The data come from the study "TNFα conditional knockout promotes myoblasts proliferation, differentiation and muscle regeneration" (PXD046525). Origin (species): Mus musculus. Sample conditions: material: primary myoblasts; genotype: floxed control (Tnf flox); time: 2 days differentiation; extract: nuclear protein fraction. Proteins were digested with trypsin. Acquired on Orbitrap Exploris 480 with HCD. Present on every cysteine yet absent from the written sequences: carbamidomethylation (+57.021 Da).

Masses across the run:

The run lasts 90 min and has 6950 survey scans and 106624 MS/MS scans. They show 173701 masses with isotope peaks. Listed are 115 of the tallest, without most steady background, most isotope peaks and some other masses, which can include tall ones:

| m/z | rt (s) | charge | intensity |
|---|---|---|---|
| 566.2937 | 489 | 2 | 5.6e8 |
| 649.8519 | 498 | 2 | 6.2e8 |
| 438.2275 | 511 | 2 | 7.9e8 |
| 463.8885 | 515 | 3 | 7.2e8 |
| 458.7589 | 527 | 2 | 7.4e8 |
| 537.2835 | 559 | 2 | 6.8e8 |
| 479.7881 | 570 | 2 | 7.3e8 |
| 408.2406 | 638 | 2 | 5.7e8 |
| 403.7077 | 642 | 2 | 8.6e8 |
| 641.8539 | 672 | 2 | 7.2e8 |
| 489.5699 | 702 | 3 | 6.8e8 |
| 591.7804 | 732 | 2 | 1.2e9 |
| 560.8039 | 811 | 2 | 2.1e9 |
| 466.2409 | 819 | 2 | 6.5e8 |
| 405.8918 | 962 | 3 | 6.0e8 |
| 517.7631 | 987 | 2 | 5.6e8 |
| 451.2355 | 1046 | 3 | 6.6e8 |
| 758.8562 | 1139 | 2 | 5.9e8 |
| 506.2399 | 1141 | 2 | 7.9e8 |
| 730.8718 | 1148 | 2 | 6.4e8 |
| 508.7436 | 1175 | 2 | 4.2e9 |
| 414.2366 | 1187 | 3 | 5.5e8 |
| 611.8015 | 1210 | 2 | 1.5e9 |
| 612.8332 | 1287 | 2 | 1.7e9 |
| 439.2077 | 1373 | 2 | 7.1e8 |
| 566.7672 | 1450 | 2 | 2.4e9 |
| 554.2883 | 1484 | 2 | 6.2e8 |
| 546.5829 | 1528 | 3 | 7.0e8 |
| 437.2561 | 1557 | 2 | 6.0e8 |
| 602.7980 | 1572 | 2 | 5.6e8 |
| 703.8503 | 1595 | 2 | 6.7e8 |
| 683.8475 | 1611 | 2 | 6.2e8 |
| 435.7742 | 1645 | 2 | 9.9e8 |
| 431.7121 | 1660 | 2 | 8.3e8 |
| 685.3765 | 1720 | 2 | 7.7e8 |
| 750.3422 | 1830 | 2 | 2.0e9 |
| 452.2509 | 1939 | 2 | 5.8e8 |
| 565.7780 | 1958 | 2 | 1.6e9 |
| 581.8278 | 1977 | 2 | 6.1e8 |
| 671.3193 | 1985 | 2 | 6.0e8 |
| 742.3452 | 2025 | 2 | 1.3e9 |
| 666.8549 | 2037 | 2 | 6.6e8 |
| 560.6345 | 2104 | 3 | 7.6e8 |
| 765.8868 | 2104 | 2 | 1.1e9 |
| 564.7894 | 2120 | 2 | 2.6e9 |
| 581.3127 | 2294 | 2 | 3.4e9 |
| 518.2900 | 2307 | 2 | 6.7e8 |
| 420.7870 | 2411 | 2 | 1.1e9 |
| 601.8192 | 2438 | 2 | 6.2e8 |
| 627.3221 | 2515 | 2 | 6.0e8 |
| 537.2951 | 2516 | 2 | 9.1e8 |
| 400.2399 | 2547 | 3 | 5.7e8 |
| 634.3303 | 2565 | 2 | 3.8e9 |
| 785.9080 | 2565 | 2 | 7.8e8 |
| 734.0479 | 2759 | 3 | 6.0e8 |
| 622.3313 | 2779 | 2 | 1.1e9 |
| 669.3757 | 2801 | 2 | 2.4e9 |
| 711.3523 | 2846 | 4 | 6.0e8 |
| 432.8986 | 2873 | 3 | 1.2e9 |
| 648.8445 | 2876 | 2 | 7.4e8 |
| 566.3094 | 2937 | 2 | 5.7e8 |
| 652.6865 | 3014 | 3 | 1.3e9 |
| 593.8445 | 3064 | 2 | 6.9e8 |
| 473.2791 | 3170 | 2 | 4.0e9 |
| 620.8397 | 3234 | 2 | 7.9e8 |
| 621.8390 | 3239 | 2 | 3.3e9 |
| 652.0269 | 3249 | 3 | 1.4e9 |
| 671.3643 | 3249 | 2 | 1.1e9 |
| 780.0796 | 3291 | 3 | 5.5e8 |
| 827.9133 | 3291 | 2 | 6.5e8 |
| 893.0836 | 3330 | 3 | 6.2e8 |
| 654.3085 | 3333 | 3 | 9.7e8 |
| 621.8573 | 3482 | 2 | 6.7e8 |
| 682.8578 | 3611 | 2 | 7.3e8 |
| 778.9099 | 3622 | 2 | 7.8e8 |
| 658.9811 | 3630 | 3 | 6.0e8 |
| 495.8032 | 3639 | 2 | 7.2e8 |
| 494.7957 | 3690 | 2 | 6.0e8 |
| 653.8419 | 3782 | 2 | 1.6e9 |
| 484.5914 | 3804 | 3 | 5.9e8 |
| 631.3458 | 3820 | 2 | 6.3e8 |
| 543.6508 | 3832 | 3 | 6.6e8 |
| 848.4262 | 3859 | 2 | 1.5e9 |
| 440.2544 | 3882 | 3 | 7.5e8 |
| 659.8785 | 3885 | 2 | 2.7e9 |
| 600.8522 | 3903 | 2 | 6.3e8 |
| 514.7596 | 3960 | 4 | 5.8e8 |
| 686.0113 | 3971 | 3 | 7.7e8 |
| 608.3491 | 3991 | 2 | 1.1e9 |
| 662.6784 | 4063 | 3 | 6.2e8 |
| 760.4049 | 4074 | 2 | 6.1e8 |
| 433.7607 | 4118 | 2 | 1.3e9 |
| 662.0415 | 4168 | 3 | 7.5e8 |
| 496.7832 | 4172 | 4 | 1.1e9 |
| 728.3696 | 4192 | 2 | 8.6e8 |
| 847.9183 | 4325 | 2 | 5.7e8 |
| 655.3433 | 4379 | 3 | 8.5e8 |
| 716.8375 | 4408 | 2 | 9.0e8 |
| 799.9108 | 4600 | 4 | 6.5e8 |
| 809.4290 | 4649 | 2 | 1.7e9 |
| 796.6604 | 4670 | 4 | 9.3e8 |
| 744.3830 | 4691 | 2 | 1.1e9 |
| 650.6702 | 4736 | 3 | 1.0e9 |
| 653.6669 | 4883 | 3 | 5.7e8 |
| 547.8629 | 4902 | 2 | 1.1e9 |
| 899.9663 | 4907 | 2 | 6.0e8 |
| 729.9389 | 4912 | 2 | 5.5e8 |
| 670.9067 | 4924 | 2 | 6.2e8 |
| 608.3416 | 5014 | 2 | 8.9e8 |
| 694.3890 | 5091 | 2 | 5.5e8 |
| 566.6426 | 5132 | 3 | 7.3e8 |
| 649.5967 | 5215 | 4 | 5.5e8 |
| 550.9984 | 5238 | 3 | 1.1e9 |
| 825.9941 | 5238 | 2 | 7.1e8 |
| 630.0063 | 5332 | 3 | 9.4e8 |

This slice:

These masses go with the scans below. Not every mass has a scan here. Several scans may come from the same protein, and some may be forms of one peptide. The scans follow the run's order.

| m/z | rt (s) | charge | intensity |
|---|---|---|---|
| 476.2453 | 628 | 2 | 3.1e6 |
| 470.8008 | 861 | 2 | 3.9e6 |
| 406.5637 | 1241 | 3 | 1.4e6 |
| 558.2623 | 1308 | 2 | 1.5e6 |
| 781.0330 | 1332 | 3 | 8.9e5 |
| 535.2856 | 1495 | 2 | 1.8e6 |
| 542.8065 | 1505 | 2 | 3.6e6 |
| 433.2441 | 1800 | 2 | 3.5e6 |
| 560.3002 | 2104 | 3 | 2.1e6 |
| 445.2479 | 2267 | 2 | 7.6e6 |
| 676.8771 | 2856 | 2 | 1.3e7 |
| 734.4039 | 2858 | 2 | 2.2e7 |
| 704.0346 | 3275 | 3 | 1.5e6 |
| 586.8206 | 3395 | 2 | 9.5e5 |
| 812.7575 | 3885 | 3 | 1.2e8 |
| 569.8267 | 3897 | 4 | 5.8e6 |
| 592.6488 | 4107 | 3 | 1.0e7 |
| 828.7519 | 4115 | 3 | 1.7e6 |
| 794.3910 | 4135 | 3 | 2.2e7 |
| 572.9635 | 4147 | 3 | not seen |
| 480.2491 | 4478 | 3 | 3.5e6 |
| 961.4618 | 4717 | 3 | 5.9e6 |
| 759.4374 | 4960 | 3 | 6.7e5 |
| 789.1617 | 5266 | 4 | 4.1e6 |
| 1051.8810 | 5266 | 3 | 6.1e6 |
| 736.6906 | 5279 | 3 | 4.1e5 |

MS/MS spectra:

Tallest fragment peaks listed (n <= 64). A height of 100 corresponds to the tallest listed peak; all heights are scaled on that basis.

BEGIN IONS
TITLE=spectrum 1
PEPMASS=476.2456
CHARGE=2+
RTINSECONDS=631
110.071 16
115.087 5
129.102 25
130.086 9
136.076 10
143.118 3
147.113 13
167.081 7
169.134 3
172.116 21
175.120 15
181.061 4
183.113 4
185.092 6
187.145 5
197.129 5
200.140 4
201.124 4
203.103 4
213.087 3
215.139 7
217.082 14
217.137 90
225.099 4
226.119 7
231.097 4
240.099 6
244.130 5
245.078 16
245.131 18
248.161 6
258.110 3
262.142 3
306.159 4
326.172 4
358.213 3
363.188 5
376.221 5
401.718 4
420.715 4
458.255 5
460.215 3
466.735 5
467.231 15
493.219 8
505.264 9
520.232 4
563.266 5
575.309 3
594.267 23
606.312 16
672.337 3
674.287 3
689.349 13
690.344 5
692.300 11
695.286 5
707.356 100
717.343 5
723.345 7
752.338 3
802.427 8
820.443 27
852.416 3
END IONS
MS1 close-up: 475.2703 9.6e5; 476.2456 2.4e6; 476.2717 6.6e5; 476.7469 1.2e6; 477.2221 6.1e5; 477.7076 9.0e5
ID: MLTTEQTK, 99%
Source protein: Dystonin (Dst, Q91ZU6)
Fragment ions:
mz,ion
707.356,y6
217.137,a2
820.443,y7
129.102,y1-18
245.131,b2
606.312,y5
147.113,y1
689.349,y6-18
130.086,y1-17
505.264,y4
802.427,y7-18
215.139,int(LT)
248.161,y2
185.092,int(TT-18)
240.099,int(EQ-18)
197.129,int(LT-18)
376.221,y3
244.130,y4-18^2+
187.145,int(LT-28)
401.718,y7-18^2+
203.103,int(TT)
231.097,int(TE)
213.087,int(TE-18)
258.110,int(EQ)
358.213,y3-18

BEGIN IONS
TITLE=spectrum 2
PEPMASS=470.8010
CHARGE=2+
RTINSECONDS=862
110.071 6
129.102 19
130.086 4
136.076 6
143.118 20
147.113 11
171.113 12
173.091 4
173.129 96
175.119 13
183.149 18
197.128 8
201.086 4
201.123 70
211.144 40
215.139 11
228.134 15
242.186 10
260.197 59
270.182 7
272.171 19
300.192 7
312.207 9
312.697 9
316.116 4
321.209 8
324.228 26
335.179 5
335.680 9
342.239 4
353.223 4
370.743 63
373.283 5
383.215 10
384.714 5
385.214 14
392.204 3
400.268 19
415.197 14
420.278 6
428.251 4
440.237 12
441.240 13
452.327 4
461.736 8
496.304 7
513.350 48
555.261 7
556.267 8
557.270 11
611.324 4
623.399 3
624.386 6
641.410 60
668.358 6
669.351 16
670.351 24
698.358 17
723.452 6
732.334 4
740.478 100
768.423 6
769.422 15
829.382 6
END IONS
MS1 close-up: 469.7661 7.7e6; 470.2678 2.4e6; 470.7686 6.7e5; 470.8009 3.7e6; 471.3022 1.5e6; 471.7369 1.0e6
ID: TVVQLKPR, 99%
Source protein: Dystonin (Dst, Q91ZU6)
Fragment ions:
mz,ion
740.478,y6
173.129,a2
201.123,b2
370.743,y6^2+
641.410,y5
513.350,y4
272.171,y2
400.268,y3
228.134,int(VQ)
175.119,y1
242.186,int(LK)
312.697,y5-17^2+
321.209,y5^2+
300.192,b3
420.278,y7^2+
624.386,y5-17
723.452,y6-17
428.251,b4

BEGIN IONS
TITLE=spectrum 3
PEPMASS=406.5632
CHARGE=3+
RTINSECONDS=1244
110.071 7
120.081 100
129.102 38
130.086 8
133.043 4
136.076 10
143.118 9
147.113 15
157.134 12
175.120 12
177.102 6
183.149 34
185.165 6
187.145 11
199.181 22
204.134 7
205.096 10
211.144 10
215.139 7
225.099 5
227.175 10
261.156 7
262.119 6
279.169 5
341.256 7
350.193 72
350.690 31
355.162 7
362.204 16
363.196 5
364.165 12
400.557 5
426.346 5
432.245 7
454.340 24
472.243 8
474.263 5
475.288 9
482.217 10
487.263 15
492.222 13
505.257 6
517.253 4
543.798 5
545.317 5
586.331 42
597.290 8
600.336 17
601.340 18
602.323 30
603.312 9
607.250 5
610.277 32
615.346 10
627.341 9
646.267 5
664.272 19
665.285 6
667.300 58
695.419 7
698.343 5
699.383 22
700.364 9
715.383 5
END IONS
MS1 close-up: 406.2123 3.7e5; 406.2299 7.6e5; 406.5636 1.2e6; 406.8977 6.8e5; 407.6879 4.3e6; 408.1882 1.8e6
ID: LKDDLGTITNK, 90%; KLVIVGDGACGK isolated at M+1, 5%
Source protein: Dystonin (Dst, Q91ZU6)
Fragment ions (best match):
mz,ion
129.102,y1-18
362.204,y3
147.113,y1
615.346,y6-18
475.288,y4
472.243,b4
130.086,y1-17
261.156,y2
400.557,parent-18^3+
363.196,b7-18^2+
543.798,y10-18^2+

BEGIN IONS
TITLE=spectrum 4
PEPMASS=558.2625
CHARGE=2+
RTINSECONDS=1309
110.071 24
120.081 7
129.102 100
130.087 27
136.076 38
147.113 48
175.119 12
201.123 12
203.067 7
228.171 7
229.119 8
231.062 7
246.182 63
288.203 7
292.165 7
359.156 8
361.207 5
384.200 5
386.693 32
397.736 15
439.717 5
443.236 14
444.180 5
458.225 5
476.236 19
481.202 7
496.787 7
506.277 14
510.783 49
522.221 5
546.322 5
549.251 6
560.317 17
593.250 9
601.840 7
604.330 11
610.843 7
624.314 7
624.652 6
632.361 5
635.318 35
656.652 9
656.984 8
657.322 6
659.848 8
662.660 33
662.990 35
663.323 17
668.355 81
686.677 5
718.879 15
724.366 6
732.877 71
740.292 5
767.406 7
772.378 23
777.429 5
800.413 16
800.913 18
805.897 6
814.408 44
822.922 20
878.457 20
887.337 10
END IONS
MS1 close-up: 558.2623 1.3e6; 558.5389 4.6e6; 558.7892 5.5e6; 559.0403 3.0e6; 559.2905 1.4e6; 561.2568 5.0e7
ID: DDLHESMLR, 99%
Source protein: Dystonin (Dst, Q91ZU6)
Fragment ions:
mz,ion
635.318,y5
386.693,y6^2+
110.071,imm H
772.378,y6
443.236,y7^2+
506.277,y4
175.119,y1
481.202,b4
231.062,b2
288.203,y2
203.067,a2

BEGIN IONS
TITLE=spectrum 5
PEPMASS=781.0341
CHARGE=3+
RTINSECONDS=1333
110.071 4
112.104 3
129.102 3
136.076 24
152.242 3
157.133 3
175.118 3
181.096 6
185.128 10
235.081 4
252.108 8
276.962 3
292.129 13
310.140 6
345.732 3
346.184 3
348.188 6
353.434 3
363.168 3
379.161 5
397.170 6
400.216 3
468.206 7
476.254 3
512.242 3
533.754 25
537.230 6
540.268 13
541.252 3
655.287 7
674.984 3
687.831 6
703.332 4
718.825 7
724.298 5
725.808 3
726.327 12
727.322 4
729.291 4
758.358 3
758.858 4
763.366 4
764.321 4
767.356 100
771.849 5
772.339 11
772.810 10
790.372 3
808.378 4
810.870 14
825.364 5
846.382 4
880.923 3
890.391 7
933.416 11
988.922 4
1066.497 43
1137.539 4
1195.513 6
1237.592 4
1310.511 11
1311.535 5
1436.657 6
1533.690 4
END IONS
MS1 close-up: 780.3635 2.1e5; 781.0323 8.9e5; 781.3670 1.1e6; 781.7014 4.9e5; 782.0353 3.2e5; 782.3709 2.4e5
ID: IAYQSSASPPDSAPGSVAN[Deamidated]GHGGGR, 98%
Source protein: Ubiquitin-associated protein 2 (Ubap2, Q91VX2)
Fragment ions:
mz,ion
767.356,y17^2+
1066.497,y12
533.754,y12^2+
136.076,imm Y
810.870,y18^2+
540.268,y6
292.129,int(YQ)
726.327,y8
933.416,y21^2+
185.128,b2
252.108,int(GHG)
655.287,y7
718.825,y16^2+
468.206,int(PPDSA)
1436.657,y16
397.170,int(SPPD)
348.188,b3
310.140,int(PPD)
379.161,int(YQS)
110.071,imm H
703.332,b7-18
758.858,y17-17^2+
1533.690,y17
808.378,b8
988.922,y22-17^2+
1137.539,y13
846.382,y19^2+
758.358,y17-18^2+
363.168,int(AYQ)
790.372,b8-18
157.133,a2
346.184,y4
476.254,b4
175.118,y1

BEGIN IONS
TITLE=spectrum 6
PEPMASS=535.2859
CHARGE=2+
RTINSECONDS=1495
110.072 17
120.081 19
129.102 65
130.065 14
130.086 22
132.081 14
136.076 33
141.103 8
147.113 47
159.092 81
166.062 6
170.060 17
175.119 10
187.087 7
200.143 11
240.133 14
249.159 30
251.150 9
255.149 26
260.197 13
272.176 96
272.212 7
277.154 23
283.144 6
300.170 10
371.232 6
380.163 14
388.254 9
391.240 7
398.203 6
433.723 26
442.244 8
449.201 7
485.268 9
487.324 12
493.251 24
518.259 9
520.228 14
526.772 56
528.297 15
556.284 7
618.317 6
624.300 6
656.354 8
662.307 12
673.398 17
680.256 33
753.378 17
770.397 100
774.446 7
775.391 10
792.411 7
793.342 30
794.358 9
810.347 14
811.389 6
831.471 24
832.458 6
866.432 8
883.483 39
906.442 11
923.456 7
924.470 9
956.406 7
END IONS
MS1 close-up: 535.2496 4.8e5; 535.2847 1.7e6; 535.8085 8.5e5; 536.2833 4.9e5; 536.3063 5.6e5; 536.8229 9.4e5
ID: WINQHLMK, 99%
Source protein: Dystonin (Dst, Q91ZU6)
Fragment ions:
mz,ion
770.397,y6
272.176,a2
159.092,imm W
129.102,y1-18
526.772,parent-17^2+
147.113,y1
883.483,y7
493.251,int(INQH)
130.086,y1-17
753.378,y6-17
110.072,imm H
528.297,y4
662.307,b5-17
775.391,b6-17
300.170,b2
251.150,int(HL)
442.244,y7^2+
656.354,y5
923.456,b7
792.411,b6
391.240,y3

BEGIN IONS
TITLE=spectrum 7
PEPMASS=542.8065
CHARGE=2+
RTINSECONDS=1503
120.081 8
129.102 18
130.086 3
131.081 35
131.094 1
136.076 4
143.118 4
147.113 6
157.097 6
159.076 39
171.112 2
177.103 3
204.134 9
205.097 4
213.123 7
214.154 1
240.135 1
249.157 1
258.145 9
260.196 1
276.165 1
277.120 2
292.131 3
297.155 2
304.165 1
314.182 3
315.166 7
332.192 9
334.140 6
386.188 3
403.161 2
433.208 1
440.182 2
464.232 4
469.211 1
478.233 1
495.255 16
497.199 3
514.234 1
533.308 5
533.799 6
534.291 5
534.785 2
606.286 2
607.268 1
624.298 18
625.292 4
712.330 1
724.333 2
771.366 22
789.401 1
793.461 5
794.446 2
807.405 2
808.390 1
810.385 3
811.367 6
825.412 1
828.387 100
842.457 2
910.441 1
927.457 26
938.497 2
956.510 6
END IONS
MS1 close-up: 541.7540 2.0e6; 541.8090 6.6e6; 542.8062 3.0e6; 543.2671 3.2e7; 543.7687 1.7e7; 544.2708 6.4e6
ID: KYYQELLK, 90%
Source protein: Dystonin (Dst, Q91ZU6)
Fragment ions:
mz,ion
129.102,y1-18
956.510,y7
147.113,y1
533.799,parent-18^2+
534.291,parent-17^2+
136.076,imm Y
130.086,y1-17
807.405,b6-18
938.497,b7
825.412,b6
712.330,b5
808.390,b6-17
260.196,y2
Likely interfering peptide: SAVGFEYQGK, 2+, precursor 543.27. Ions: b2 159.076, y2 204.134, b3 258.145, b4 315.166, y3 332.192, y4 495.255, y5 624.298, y6 771.366, y7 828.387, y8 927.457

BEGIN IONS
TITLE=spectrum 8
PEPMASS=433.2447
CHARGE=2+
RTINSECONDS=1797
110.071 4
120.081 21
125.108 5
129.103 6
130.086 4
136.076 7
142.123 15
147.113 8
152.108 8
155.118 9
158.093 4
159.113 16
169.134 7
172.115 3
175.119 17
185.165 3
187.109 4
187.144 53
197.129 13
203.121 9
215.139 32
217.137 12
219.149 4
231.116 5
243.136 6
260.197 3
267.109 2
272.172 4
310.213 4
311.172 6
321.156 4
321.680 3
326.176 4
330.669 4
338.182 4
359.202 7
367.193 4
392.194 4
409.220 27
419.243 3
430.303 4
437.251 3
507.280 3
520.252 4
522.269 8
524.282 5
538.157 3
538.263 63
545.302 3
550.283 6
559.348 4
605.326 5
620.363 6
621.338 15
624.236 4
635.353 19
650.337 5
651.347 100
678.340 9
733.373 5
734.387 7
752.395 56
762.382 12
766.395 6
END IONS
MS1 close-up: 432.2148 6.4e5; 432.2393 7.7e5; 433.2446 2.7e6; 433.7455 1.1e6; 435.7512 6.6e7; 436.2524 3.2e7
ID: LTIEAYR, 99%
Source protein: Dystonin (Dst, Q91ZU6)
Fragment ions:
mz,ion
651.347,y5
538.263,y4
752.395,y6
187.144,a2
215.139,b2
409.220,y3
175.119,y1
197.129,b2-18
734.387,y6-18
136.076,imm Y
243.136,int(IE)
520.252,y4-18
158.093,y1-17
392.194,y3-17
326.176,y5^2+
310.213,b3-18
338.182,y2
321.156,y2-17
Likely interfering peptide: VMLYPSR, 2+, precursor 433.23. Ions: b2 231.116, y3 359.202, y4 522.269, y5 635.353, y6 766.395

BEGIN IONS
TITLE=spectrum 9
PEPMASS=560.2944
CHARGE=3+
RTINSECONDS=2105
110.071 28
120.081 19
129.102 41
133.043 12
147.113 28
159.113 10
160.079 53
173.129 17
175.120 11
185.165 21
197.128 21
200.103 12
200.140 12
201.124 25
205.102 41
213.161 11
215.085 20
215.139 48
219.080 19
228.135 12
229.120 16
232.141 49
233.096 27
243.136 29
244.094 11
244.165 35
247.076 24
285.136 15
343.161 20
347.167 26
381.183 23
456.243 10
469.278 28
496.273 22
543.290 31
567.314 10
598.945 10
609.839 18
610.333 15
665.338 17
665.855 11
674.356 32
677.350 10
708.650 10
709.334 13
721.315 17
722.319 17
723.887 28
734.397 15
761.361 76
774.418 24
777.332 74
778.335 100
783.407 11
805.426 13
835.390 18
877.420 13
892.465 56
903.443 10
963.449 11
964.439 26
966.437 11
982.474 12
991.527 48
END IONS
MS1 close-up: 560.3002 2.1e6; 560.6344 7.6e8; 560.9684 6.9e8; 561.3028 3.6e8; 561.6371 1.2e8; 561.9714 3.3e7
ID: MTVENIVSAHQPQPK, 99%
Source protein: Ubiquitin-associated protein 2 (Ubap2, Q91VX2)
Fragment ions:
mz,ion
892.465,y8
991.527,y9
205.102,a2
129.102,y1-18
244.165,y2
674.356,y12^2+
469.278,y4
147.113,y1
723.887,y13^2+
110.071,imm H
233.096,b2
774.418,y14^2+
496.273,y9^2+
215.085,b2-18
343.161,int(VEN)
609.839,y11^2+
665.338,y12-18^2+
734.397,y6
805.426,y7

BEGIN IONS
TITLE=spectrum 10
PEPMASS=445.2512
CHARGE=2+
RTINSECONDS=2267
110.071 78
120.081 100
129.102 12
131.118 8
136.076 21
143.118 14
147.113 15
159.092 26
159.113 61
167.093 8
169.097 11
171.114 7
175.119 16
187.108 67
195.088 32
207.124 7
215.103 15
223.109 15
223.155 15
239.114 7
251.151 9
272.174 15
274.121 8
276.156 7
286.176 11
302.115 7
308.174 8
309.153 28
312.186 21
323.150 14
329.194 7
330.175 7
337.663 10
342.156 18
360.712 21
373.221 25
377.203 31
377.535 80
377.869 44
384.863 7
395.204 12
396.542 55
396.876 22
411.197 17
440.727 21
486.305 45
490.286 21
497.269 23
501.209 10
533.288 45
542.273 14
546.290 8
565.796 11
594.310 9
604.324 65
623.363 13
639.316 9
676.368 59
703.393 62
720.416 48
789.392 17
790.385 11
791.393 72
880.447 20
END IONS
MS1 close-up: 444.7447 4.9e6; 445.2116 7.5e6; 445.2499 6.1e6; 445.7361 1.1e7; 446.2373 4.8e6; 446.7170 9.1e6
ID: SVVAGLMGR, 98%
Source protein: Dystonin (Dst, Q91ZU6)
Fragment ions:
mz,ion
187.108,b2
604.324,y6
703.393,y7
159.113,a2
533.288,y5
175.119,y1
169.097,b2-18
286.176,b3
Likely interfering peptide: VDWLTEK, 2+, precursor 445.74. Ions: y1 147.113, b2 215.103, y2 276.156, y3 377.203, y4 490.286, y5 676.368, y6 791.393

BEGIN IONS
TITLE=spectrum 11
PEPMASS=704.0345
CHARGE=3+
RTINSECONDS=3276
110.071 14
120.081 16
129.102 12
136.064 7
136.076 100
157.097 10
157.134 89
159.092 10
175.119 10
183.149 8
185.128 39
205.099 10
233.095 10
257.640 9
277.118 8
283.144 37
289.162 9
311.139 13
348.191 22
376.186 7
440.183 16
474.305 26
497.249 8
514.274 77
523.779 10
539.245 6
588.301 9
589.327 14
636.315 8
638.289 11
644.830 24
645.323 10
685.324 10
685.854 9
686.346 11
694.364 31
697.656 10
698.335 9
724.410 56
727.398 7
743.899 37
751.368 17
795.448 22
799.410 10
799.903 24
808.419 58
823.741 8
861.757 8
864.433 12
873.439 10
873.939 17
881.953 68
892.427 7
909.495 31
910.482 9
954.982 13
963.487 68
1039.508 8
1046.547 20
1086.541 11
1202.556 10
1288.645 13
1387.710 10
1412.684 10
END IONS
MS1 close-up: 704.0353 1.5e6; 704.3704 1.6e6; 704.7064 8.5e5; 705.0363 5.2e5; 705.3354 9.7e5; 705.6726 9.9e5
ID: AIYFEVVNQHNAPIPQGGR, 99%
Source protein: Protein transport protein Sec23A (Sec23a, Q01405)
Fragment ions:
mz,ion
136.076,imm Y
157.134,a2
514.274,y5
881.953,y16^2+
963.487,y17^2+
808.419,y15^2+
724.410,y7
185.128,b2
743.899,y14^2+
283.144,int(YF-28)
909.495,y9
694.364,y13^2+
799.903,y15-17^2+
644.830,y12^2+
795.448,y8
348.191,b3
1046.547,y10
873.939,y16-17^2+ isotope
120.081,imm F
440.183,int(YFE)
110.071,imm H
311.139,int(YF)
1288.645,y12
523.779,y10^2+
685.324,b12-17^2+
799.410,y15-18^2+
873.439,y16-17^2+
1387.710,y13
175.119,y1
257.640,y5^2+
685.854,y13-17^2+
289.162,y3
588.301,y16^3+
497.249,y5-17
277.118,int(FE)
636.315,y12-17^2+
376.186,int(FEV)

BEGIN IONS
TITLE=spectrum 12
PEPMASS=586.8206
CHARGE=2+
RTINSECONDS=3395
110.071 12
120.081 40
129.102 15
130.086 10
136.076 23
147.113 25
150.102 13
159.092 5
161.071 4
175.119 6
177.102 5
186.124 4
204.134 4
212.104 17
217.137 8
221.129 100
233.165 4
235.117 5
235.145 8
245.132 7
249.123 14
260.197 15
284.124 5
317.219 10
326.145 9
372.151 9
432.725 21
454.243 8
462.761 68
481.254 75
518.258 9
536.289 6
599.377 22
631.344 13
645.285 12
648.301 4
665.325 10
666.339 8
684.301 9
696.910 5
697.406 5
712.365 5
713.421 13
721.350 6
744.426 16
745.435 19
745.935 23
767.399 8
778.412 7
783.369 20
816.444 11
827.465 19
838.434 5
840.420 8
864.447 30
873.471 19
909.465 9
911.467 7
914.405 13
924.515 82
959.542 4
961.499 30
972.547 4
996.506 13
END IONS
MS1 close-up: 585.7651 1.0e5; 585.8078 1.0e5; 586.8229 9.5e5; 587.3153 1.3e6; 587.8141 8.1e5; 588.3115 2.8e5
ID: TFPNNPLELK, 99%
Source protein: Dystonin (Dst, Q91ZU6)
Fragment ions:
mz,ion
221.129,a2
924.515,y8
462.761,y8^2+
120.081,imm F
147.113,y1
599.377,y5
827.465,y7
212.104,int(PN)
129.102,y1-18
260.197,y2
249.123,b2
713.421,y6
130.086,y1-17
665.325,int(PNNPLE)
326.145,int(PNN)
454.243,y8-17^2+

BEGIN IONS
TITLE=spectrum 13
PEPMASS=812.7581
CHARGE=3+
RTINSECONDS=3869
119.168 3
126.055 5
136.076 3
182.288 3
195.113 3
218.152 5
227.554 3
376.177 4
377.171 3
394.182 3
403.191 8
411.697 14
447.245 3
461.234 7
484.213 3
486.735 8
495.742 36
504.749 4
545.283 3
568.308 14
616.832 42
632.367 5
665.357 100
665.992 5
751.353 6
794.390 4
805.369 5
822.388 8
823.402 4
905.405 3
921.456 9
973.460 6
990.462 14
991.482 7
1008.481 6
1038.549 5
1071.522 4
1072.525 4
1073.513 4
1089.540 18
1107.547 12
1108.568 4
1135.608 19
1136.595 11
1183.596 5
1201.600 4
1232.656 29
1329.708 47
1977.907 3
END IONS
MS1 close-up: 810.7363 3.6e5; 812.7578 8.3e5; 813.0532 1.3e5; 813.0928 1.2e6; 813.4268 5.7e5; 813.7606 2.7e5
ID: QQHQTQAVSVPPPGLESFSSLAK, 90%
Source protein: Ubiquitin-associated protein 2 (Ubap2, Q91VX2)
Fragment ions:
mz,ion
665.357,y13^2+
1329.708,y13
616.832,y12^2+
495.742,b9-18^2+
1232.656,y12
1135.608,y11
1089.540,b10-18
411.697,b7^2+
990.462,b9-18
568.308,y11^2+
1107.547,b10
921.456,b8
822.388,b7
461.234,b8^2+
1008.481,b9
751.353,b6
1038.549,y10
805.369,b7-17
218.152,y2
794.390,a7
504.749,b9^2+
376.177,b6^2+
394.182,b3
545.283,b10-18^2+
195.113,int(PP)

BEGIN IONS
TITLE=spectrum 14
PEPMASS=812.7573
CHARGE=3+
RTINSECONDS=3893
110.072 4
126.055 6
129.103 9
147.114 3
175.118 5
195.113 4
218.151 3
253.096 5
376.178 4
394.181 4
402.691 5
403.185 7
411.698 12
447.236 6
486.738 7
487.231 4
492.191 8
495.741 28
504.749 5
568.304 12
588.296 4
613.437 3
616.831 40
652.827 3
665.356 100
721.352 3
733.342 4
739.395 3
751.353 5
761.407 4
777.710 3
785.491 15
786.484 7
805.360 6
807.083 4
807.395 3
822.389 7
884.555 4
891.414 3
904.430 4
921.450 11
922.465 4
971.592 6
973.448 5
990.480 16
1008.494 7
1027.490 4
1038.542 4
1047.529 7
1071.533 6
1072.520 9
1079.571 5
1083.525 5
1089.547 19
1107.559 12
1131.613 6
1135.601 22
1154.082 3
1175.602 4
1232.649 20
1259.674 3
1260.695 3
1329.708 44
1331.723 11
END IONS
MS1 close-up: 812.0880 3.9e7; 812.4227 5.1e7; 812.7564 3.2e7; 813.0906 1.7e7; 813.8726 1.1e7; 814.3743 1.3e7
The same precursor as scan 13 and at about the same time. Recurring here: that scan's y2, y10, y11, y11^2+, y12, y12^2+, y13 and y13^2+.
ID: QQHQTQAVSVPPPGLESFSSLAK, 99%
Source protein: Ubiquitin-associated protein 2 (Ubap2, Q91VX2)
Fragment ions:
mz,ion
665.356,y13^2+
1329.708,y13
616.831,y12^2+
495.741,b9-18^2+
1135.601,y11
1232.649,y12
1089.547,b10-18
990.480,b9-18
568.304,y11^2+
411.698,b7^2+
1107.559,b10
921.450,b8
129.103,y1-18
1008.494,b9
403.185,b7-17^2+
822.389,b7
805.360,b7-17
504.749,b9^2+
402.691,b7-18^2+
751.353,b6
195.113,int(PP)
110.072,imm H
904.430,b8-17
1038.542,y10
733.342,b6-18
394.181,b3
376.178,b6^2+
807.083,parent-17^3+
218.151,y2
739.395,y7
147.114,y1

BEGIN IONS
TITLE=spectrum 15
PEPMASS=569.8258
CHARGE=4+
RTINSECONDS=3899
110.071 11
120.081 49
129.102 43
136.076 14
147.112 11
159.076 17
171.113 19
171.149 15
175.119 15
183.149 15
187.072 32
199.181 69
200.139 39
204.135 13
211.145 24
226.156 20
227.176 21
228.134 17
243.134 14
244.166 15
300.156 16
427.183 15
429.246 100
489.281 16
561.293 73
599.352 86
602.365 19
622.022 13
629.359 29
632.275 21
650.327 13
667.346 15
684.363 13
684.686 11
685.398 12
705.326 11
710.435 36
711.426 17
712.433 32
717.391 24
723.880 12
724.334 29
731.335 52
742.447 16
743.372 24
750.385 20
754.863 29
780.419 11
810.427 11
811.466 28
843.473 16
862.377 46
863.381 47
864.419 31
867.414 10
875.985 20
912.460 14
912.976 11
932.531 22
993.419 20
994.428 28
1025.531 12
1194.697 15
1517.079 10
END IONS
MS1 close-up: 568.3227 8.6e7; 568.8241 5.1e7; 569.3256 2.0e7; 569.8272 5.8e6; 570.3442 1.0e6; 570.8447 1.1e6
ID: LLGELESDPKPLEIIEQKPK, 99%
Source protein: Protein ELYS (Ahctf1, Q8CJF7)
Fragment ions:
mz,ion
199.181,a2
129.102,y1-18
710.435,y12^2+
629.359,y5
811.466,y14^2+
932.531,y16^2+
227.176,b2
226.156,y2-18
875.985,y15^2+
742.447,y6
244.166,y2
622.022,y16^3+
147.112,y1
Likely interfering peptide: KDCEVVMMIGLPGAGK, 3+, precursor 568.96. Ions: y2 204.135, y5 429.246, y7 599.352, b5 632.275, y8 712.433, y9 843.473, b7 862.377, b8 993.419

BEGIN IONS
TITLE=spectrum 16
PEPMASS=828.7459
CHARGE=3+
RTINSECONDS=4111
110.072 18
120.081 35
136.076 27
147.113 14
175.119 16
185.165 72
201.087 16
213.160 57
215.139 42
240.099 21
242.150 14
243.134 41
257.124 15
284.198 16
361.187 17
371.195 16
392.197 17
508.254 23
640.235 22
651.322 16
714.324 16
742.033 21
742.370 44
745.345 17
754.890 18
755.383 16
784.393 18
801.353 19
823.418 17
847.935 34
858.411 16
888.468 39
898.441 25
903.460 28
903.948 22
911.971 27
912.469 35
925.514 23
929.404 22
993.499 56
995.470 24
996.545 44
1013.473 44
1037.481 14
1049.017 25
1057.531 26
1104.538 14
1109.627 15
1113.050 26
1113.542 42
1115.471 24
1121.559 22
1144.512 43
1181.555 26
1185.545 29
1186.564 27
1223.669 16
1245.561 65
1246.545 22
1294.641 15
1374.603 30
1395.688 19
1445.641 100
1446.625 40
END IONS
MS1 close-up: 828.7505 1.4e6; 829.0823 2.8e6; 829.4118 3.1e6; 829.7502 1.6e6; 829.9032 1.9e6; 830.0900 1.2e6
ID: IEQQYQSVLTLWHESHINMK, 90%
Source protein: Dystonin (Dst, Q91ZU6)
Fragment ions:
mz,ion
993.499,y16^2+
1113.542,y18-17^2+ isotope
215.139,a2
243.134,b2
912.469,y15^2+ isotope
847.935,y14^2+
903.460,y15-17^2+
911.971,y15^2+
136.076,imm Y
1113.050,y18-17^2+
1057.531,y17^2+
1181.555,y9
1049.017,y17-17^2+
995.470,y8
1121.559,y18^2+
1395.688,y11
110.072,imm H
754.890,y12^2+
392.197,y3
371.195,b3
858.411,y7
1294.641,y10
147.113,y1

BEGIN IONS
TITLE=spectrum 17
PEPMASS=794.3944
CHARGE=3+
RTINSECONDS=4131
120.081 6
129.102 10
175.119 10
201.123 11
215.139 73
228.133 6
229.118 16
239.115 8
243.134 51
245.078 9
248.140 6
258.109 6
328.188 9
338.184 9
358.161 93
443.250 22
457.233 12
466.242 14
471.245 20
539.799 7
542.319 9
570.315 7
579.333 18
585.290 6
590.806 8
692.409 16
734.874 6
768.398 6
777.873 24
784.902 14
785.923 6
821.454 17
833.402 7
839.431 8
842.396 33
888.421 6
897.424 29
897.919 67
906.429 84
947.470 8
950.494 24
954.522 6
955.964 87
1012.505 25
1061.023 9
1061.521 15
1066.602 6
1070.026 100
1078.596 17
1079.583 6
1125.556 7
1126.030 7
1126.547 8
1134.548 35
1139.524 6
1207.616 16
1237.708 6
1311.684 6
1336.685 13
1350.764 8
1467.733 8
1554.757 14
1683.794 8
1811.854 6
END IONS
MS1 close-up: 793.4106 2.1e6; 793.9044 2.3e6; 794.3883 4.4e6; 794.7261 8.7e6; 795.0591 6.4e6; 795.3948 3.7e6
ID: LEDLVQESMEEKEELLQYR, 99%
Source protein: a variant or close relative of Dystonin (Dst, Q91ZU6)
Fragment ions:
mz,ion
1070.026,y17^2+
358.161,b3
955.964,y15^2+
906.429,y14^2+
215.139,a2
897.919,y14-17^2+
243.134,b2
1134.548,y18^2+
842.396,y13^2+
897.424,b8-17
1012.505,y16^2+
777.873,y12^2+
950.494,y7
443.250,a4
471.245,b4
579.333,y4
1078.596,y8
821.454,y6
692.409,y5
229.118,int(DL)
1061.521,y17-18^2+ isotope
466.242,y3
1554.757,y12
1336.685,y10
457.233,int(EDLV)
201.123,int(DL-28)
175.119,y1
338.184,y2
245.078,int(ED)
1061.023,y17-18^2+
328.188,int(DLV)
542.319,a5
1683.794,y13
1467.733,y11
539.799,y8^2+
1126.030,y18-17^2+
570.315,b5
833.402,y13-18^2+
228.133,int(VQ)
258.109,int(QE)
1811.854,y14

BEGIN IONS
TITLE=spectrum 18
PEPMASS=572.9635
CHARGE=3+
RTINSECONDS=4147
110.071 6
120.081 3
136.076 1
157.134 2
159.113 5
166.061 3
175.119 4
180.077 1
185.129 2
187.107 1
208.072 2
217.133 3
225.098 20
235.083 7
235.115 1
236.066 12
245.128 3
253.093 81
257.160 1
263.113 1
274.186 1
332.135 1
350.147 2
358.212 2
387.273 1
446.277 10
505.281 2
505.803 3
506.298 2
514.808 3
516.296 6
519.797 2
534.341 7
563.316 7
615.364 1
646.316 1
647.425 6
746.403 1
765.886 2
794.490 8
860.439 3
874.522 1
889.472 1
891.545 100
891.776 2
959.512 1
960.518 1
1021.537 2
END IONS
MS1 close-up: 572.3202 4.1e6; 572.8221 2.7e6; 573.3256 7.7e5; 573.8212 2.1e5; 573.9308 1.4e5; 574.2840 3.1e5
ID: SVVSWHYLVNEIDR, 25%
Source protein: Dystonin (Dst, Q91ZU6), if the peptide is right
Fragment ions:
mz,ion
110.071,imm H
159.113,a2
175.119,y1
765.886,y12^2+
1021.537,y8
187.107,b2
646.316,y5
136.076,imm Y

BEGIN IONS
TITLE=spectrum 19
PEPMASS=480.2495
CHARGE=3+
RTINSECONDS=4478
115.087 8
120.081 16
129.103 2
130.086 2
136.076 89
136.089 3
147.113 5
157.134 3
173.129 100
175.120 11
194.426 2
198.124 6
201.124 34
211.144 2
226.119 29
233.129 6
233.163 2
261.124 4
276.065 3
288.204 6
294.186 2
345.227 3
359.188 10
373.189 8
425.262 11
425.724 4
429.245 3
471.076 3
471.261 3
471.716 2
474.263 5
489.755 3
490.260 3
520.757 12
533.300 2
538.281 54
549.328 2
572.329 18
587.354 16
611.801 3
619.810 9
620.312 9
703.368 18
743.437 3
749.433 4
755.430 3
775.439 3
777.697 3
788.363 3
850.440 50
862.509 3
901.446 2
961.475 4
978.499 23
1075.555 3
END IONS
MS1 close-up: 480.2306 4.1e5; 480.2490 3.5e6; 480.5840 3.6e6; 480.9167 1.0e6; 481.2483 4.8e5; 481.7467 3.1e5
ID: SLYPQFMFHLR, 99%
Source protein: Protein transport protein Sec23A (Sec23a, Q01405) (or a close relative)
Fragment ions:
mz,ion
173.129,a2
136.076,imm Y
538.281,y8^2+
850.440,y6
201.124,b2
226.119,int(PQ)
978.499,y7
703.368,y5
572.329,y4
120.081,imm F
425.262,y3
175.120,y1
359.188,y8^3+
620.312,y9^2+ isotope
619.810,y9^2+
373.189,int(PQF)
288.204,y2
233.129,int(YP-28)
198.124,int(PQ-28)
261.124,int(YP)
961.475,y7-17
425.724,y6^2+
1075.555,y8
490.260,y7^2+ isotope
489.755,y7^2+

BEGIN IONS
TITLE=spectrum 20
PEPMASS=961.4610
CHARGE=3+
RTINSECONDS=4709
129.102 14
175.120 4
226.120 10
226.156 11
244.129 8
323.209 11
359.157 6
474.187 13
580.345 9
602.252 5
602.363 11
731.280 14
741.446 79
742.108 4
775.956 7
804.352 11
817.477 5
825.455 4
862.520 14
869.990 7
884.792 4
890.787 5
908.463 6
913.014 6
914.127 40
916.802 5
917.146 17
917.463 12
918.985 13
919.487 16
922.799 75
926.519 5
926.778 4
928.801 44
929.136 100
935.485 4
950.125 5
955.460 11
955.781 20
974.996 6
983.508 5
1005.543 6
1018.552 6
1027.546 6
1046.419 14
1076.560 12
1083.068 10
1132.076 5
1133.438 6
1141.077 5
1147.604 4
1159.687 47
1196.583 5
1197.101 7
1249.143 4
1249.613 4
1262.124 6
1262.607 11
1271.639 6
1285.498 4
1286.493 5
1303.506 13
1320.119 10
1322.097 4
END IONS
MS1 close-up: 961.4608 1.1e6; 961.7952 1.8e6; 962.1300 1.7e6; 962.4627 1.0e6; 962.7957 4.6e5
ID: DKDDQEWESTS[Phospho]PPKPTVFISGVIAR, 98%
Source protein: Death-associated protein 1 (Dap, Q91XC8)
Fragment ions:
mz,ion
929.136,parent-98^3+ isotope
741.446,y14^2+
1159.687,y11
928.801,parent-98^3+
955.781,parent-17^3+
919.487,y17^2+ isotope
862.520,y8
1046.419,b8
731.280,b6
474.187,b4
1303.506,b11-98
918.985,y17^2+
1076.560,y19^2+
1262.607,y22^2+
323.209,int(PPK)
602.363,y6
226.156,int(PK)
955.460,parent-18^3+
1320.119,y23^2+
226.120,b2-18
580.345,y11^2+
244.129,b2
775.956,y15-98^2+
869.990,y17-98^2+
359.157,b3
1133.438,b9
1027.546,y19-98^2+
974.996,y18-17^2+
602.252,b5
1141.077,y20^2+
983.508,y18^2+
1196.583,y21-17^2+
1132.076,y20-18^2+
175.120,y1

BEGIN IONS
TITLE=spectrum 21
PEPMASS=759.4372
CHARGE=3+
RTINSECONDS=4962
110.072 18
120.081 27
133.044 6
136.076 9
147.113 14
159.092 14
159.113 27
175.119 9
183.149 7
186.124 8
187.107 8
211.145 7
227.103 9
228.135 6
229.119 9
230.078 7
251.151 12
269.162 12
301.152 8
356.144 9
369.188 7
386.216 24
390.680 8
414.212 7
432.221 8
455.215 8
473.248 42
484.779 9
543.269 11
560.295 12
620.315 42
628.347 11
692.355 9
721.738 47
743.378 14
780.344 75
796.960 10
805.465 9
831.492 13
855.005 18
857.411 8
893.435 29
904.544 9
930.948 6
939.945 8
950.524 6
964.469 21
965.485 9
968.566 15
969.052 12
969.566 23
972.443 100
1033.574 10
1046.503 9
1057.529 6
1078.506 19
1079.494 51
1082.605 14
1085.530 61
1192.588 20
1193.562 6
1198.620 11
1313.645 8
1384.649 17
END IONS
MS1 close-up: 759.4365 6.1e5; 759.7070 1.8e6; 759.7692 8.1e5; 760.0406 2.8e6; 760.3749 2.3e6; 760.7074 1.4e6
ID: LPEEVVQSSILLHSNLASLVK, 90%
Source protein: Dihydroxyacetone phosphate acyltransferase (Gnpat, P98192)
Fragment ions:
mz,ion
721.738,y20^3+
855.005,y16^2+
110.072,imm H
968.566,y9
147.113,y1
831.492,y8
969.052,y18^2+
796.960,y15-17^2+
1033.574,y19^2+
904.544,y17^2+
805.465,y15^2+
484.779,y9^2+
183.149,a2
211.145,b2
950.524,y9-18
Likely interfering peptide: HLYTLDGGDIINALCFSPNR, 3+, precursor 759.38. Ions: y1 175.119, b2 251.151, y3 386.216, b3 414.212, y4 473.248, y5 620.315, b5 628.347, b6 743.378, y6 780.344, b8 857.411, y7 893.435, y8 964.469, b9 972.443, y9 1078.506, b10 1085.530

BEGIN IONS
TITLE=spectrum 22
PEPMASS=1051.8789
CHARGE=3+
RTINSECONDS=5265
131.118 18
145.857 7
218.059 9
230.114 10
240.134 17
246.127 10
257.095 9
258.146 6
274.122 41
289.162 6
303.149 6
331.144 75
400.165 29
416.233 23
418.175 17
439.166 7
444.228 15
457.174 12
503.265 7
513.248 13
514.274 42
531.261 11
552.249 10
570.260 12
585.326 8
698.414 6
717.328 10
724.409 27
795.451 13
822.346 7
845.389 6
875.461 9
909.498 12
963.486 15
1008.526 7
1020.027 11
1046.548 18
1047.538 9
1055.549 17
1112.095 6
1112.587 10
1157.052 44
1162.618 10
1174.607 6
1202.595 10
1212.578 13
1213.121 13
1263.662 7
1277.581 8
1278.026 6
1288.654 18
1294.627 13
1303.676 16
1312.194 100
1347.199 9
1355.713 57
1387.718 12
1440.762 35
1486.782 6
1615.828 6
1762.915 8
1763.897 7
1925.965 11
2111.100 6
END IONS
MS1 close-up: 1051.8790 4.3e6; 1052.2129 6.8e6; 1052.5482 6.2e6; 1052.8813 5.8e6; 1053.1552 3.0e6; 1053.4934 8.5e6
Against scan 11, this peptide measures about 1043.53 Da heavier. Recurring here: scan 11's y5, y7, y8, y9, y10, y12, y13 and y17^2+.
ID: ICGLSPTTTLAIYFEVVNQHNAPIPQGGR, 99%
Source protein: Protein transport protein Sec23A (Sec23a, Q01405)
Fragment ions:
mz,ion
1312.194,y24^2+
331.144,b3
1355.713,y25^2+
514.274,y5
274.122,b2
1440.762,y27^2+
724.409,y7
416.233,a4
1046.548,y10
1288.654,y12
1055.549,y19^2+
240.134,int(GLS-18)
418.175,int(CGLS)
1303.676,y24-17^2+
444.228,b4
963.486,y17^2+
513.248,b5-18
795.451,y8
1213.121,y22^2+
1387.718,y13
909.498,y9
531.261,b5
1020.027,y18^2+
1925.965,y17
246.127,a2
1112.587,y20^2+ isotope
1162.618,y21^2+
218.059,int(CG)
1347.199,y25-17^2+
1762.915,y16
585.326,int(PTTTLA)
1263.662,y23^2+
503.265,a5
1174.607,y11
1486.782,y14
1615.828,y15
1112.095,y20^2+
258.146,int(GLS)
303.149,a3
289.162,y3

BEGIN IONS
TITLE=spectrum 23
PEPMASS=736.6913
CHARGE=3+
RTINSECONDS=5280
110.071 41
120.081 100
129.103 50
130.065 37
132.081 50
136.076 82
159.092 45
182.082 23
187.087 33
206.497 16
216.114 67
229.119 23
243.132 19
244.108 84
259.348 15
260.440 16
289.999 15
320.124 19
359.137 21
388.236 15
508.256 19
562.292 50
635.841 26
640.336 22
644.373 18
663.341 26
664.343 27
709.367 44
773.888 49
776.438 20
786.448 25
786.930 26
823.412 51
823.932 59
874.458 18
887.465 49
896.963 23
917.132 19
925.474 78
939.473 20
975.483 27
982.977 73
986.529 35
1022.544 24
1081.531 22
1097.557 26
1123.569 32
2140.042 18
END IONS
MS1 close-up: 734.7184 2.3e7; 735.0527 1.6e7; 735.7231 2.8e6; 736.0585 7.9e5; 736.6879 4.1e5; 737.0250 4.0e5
ID: GWDGFVEFFHVQDLEGGIR, 99%
Source protein: Induced myeloid leukemia cell differentiation protein Mcl-1 homolog (Mcl1, P97287)
Fragment ions:
mz,ion
120.081,imm F
244.108,b2
925.474,y16^2+
982.977,y17^2+
216.114,a2
823.412,y14^2+
562.292,y10^2+
887.465,y8
773.888,y13^2+
159.092,imm W
709.367,y12^2+
110.071,imm H
986.529,y9
1123.569,y10
635.841,y11^2+
229.119,int(VE)
896.963,y15^2+
359.137,b3
320.124,int(DGF)
243.132,int(LE)
644.373,y6

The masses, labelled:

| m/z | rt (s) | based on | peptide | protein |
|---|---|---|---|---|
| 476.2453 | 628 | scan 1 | MLTTEQTK | Dst |
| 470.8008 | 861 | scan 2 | TVVQLKPR | Dst |
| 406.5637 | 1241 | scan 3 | LKDDLGTITNK | Dst |
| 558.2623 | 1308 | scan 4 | DDLHESMLR | Dst |
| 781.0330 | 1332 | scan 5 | IAYQSSASPPDSAPGSVAN[Deamidated]GHGGGR | Ubap2 |
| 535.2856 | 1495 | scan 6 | WINQHLMK | Dst |
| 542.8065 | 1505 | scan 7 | KYYQELLK | Dst |
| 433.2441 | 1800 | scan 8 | LTIEAYR | Dst |
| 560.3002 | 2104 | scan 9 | MTVENIVSAHQPQPK | Ubap2 |
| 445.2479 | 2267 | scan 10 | SVVAGLMGR | Dst |
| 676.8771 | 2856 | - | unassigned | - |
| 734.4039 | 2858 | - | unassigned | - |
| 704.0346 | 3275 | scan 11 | AIYFEVVNQHNAPIPQGGR | Sec23a |
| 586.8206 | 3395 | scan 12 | TFPNNPLELK | Dst |
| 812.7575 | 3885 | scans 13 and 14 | QQHQTQAVSVPPPGLESFSSLAK | Ubap2 |
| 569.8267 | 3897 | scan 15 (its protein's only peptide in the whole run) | LLGELESDPKPLEIIEQKPK | Ahctf1 (rests on one peptide) |
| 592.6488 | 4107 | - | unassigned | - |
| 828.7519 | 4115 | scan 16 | IEQQYQSVLTLWHESHINMK | Dst |
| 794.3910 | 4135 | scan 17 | LEDLVQESMEEKEELLQYR | a variant or close relative of Dst |
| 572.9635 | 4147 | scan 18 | SVVSWHYLVNEIDR (only a guess) | Dst, if the peptide is right |
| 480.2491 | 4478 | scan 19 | SLYPQFMFHLR | Sec23a (or a close relative) |
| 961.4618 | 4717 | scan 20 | DKDDQEWESTS[Phospho]PPKPTVFISGVIAR | Dap |
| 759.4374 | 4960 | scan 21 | LPEEVVQSSILLHSNLASLVK | Gnpat |
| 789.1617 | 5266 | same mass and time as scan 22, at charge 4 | ICGLSPTTTLAIYFEVVNQHNAPIPQGGR | Sec23a |
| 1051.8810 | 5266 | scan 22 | ICGLSPTTTLAIYFEVVNQHNAPIPQGGR | Sec23a |
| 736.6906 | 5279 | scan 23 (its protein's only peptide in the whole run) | GWDGFVEFFHVQDLEGGIR | Mcl1 (rests on one peptide) |

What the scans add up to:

- Scans 1, 2, 3, 4, 6, 7, 8, 10, 12, 16 and 17: 11 peptides of Dystonin (Dst, Q91ZU6) or of its close relatives. Scan 18 may belong here too.
- Scans 5, 9, 13 and 14: 3 peptides of Ubiquitin-associated protein 2 (Ubap2, Q91VX2). These scans cover residues 443-465, 487-501 and 627-651 of its 1132 residues.
- Scans 11, 19 and 22: 3 peptides of Protein transport protein Sec23A (Sec23a, Q01405). These scans cover residues 448-476 and 575-585 of its 765 residues. 1 of the peptides could also come from a close relative.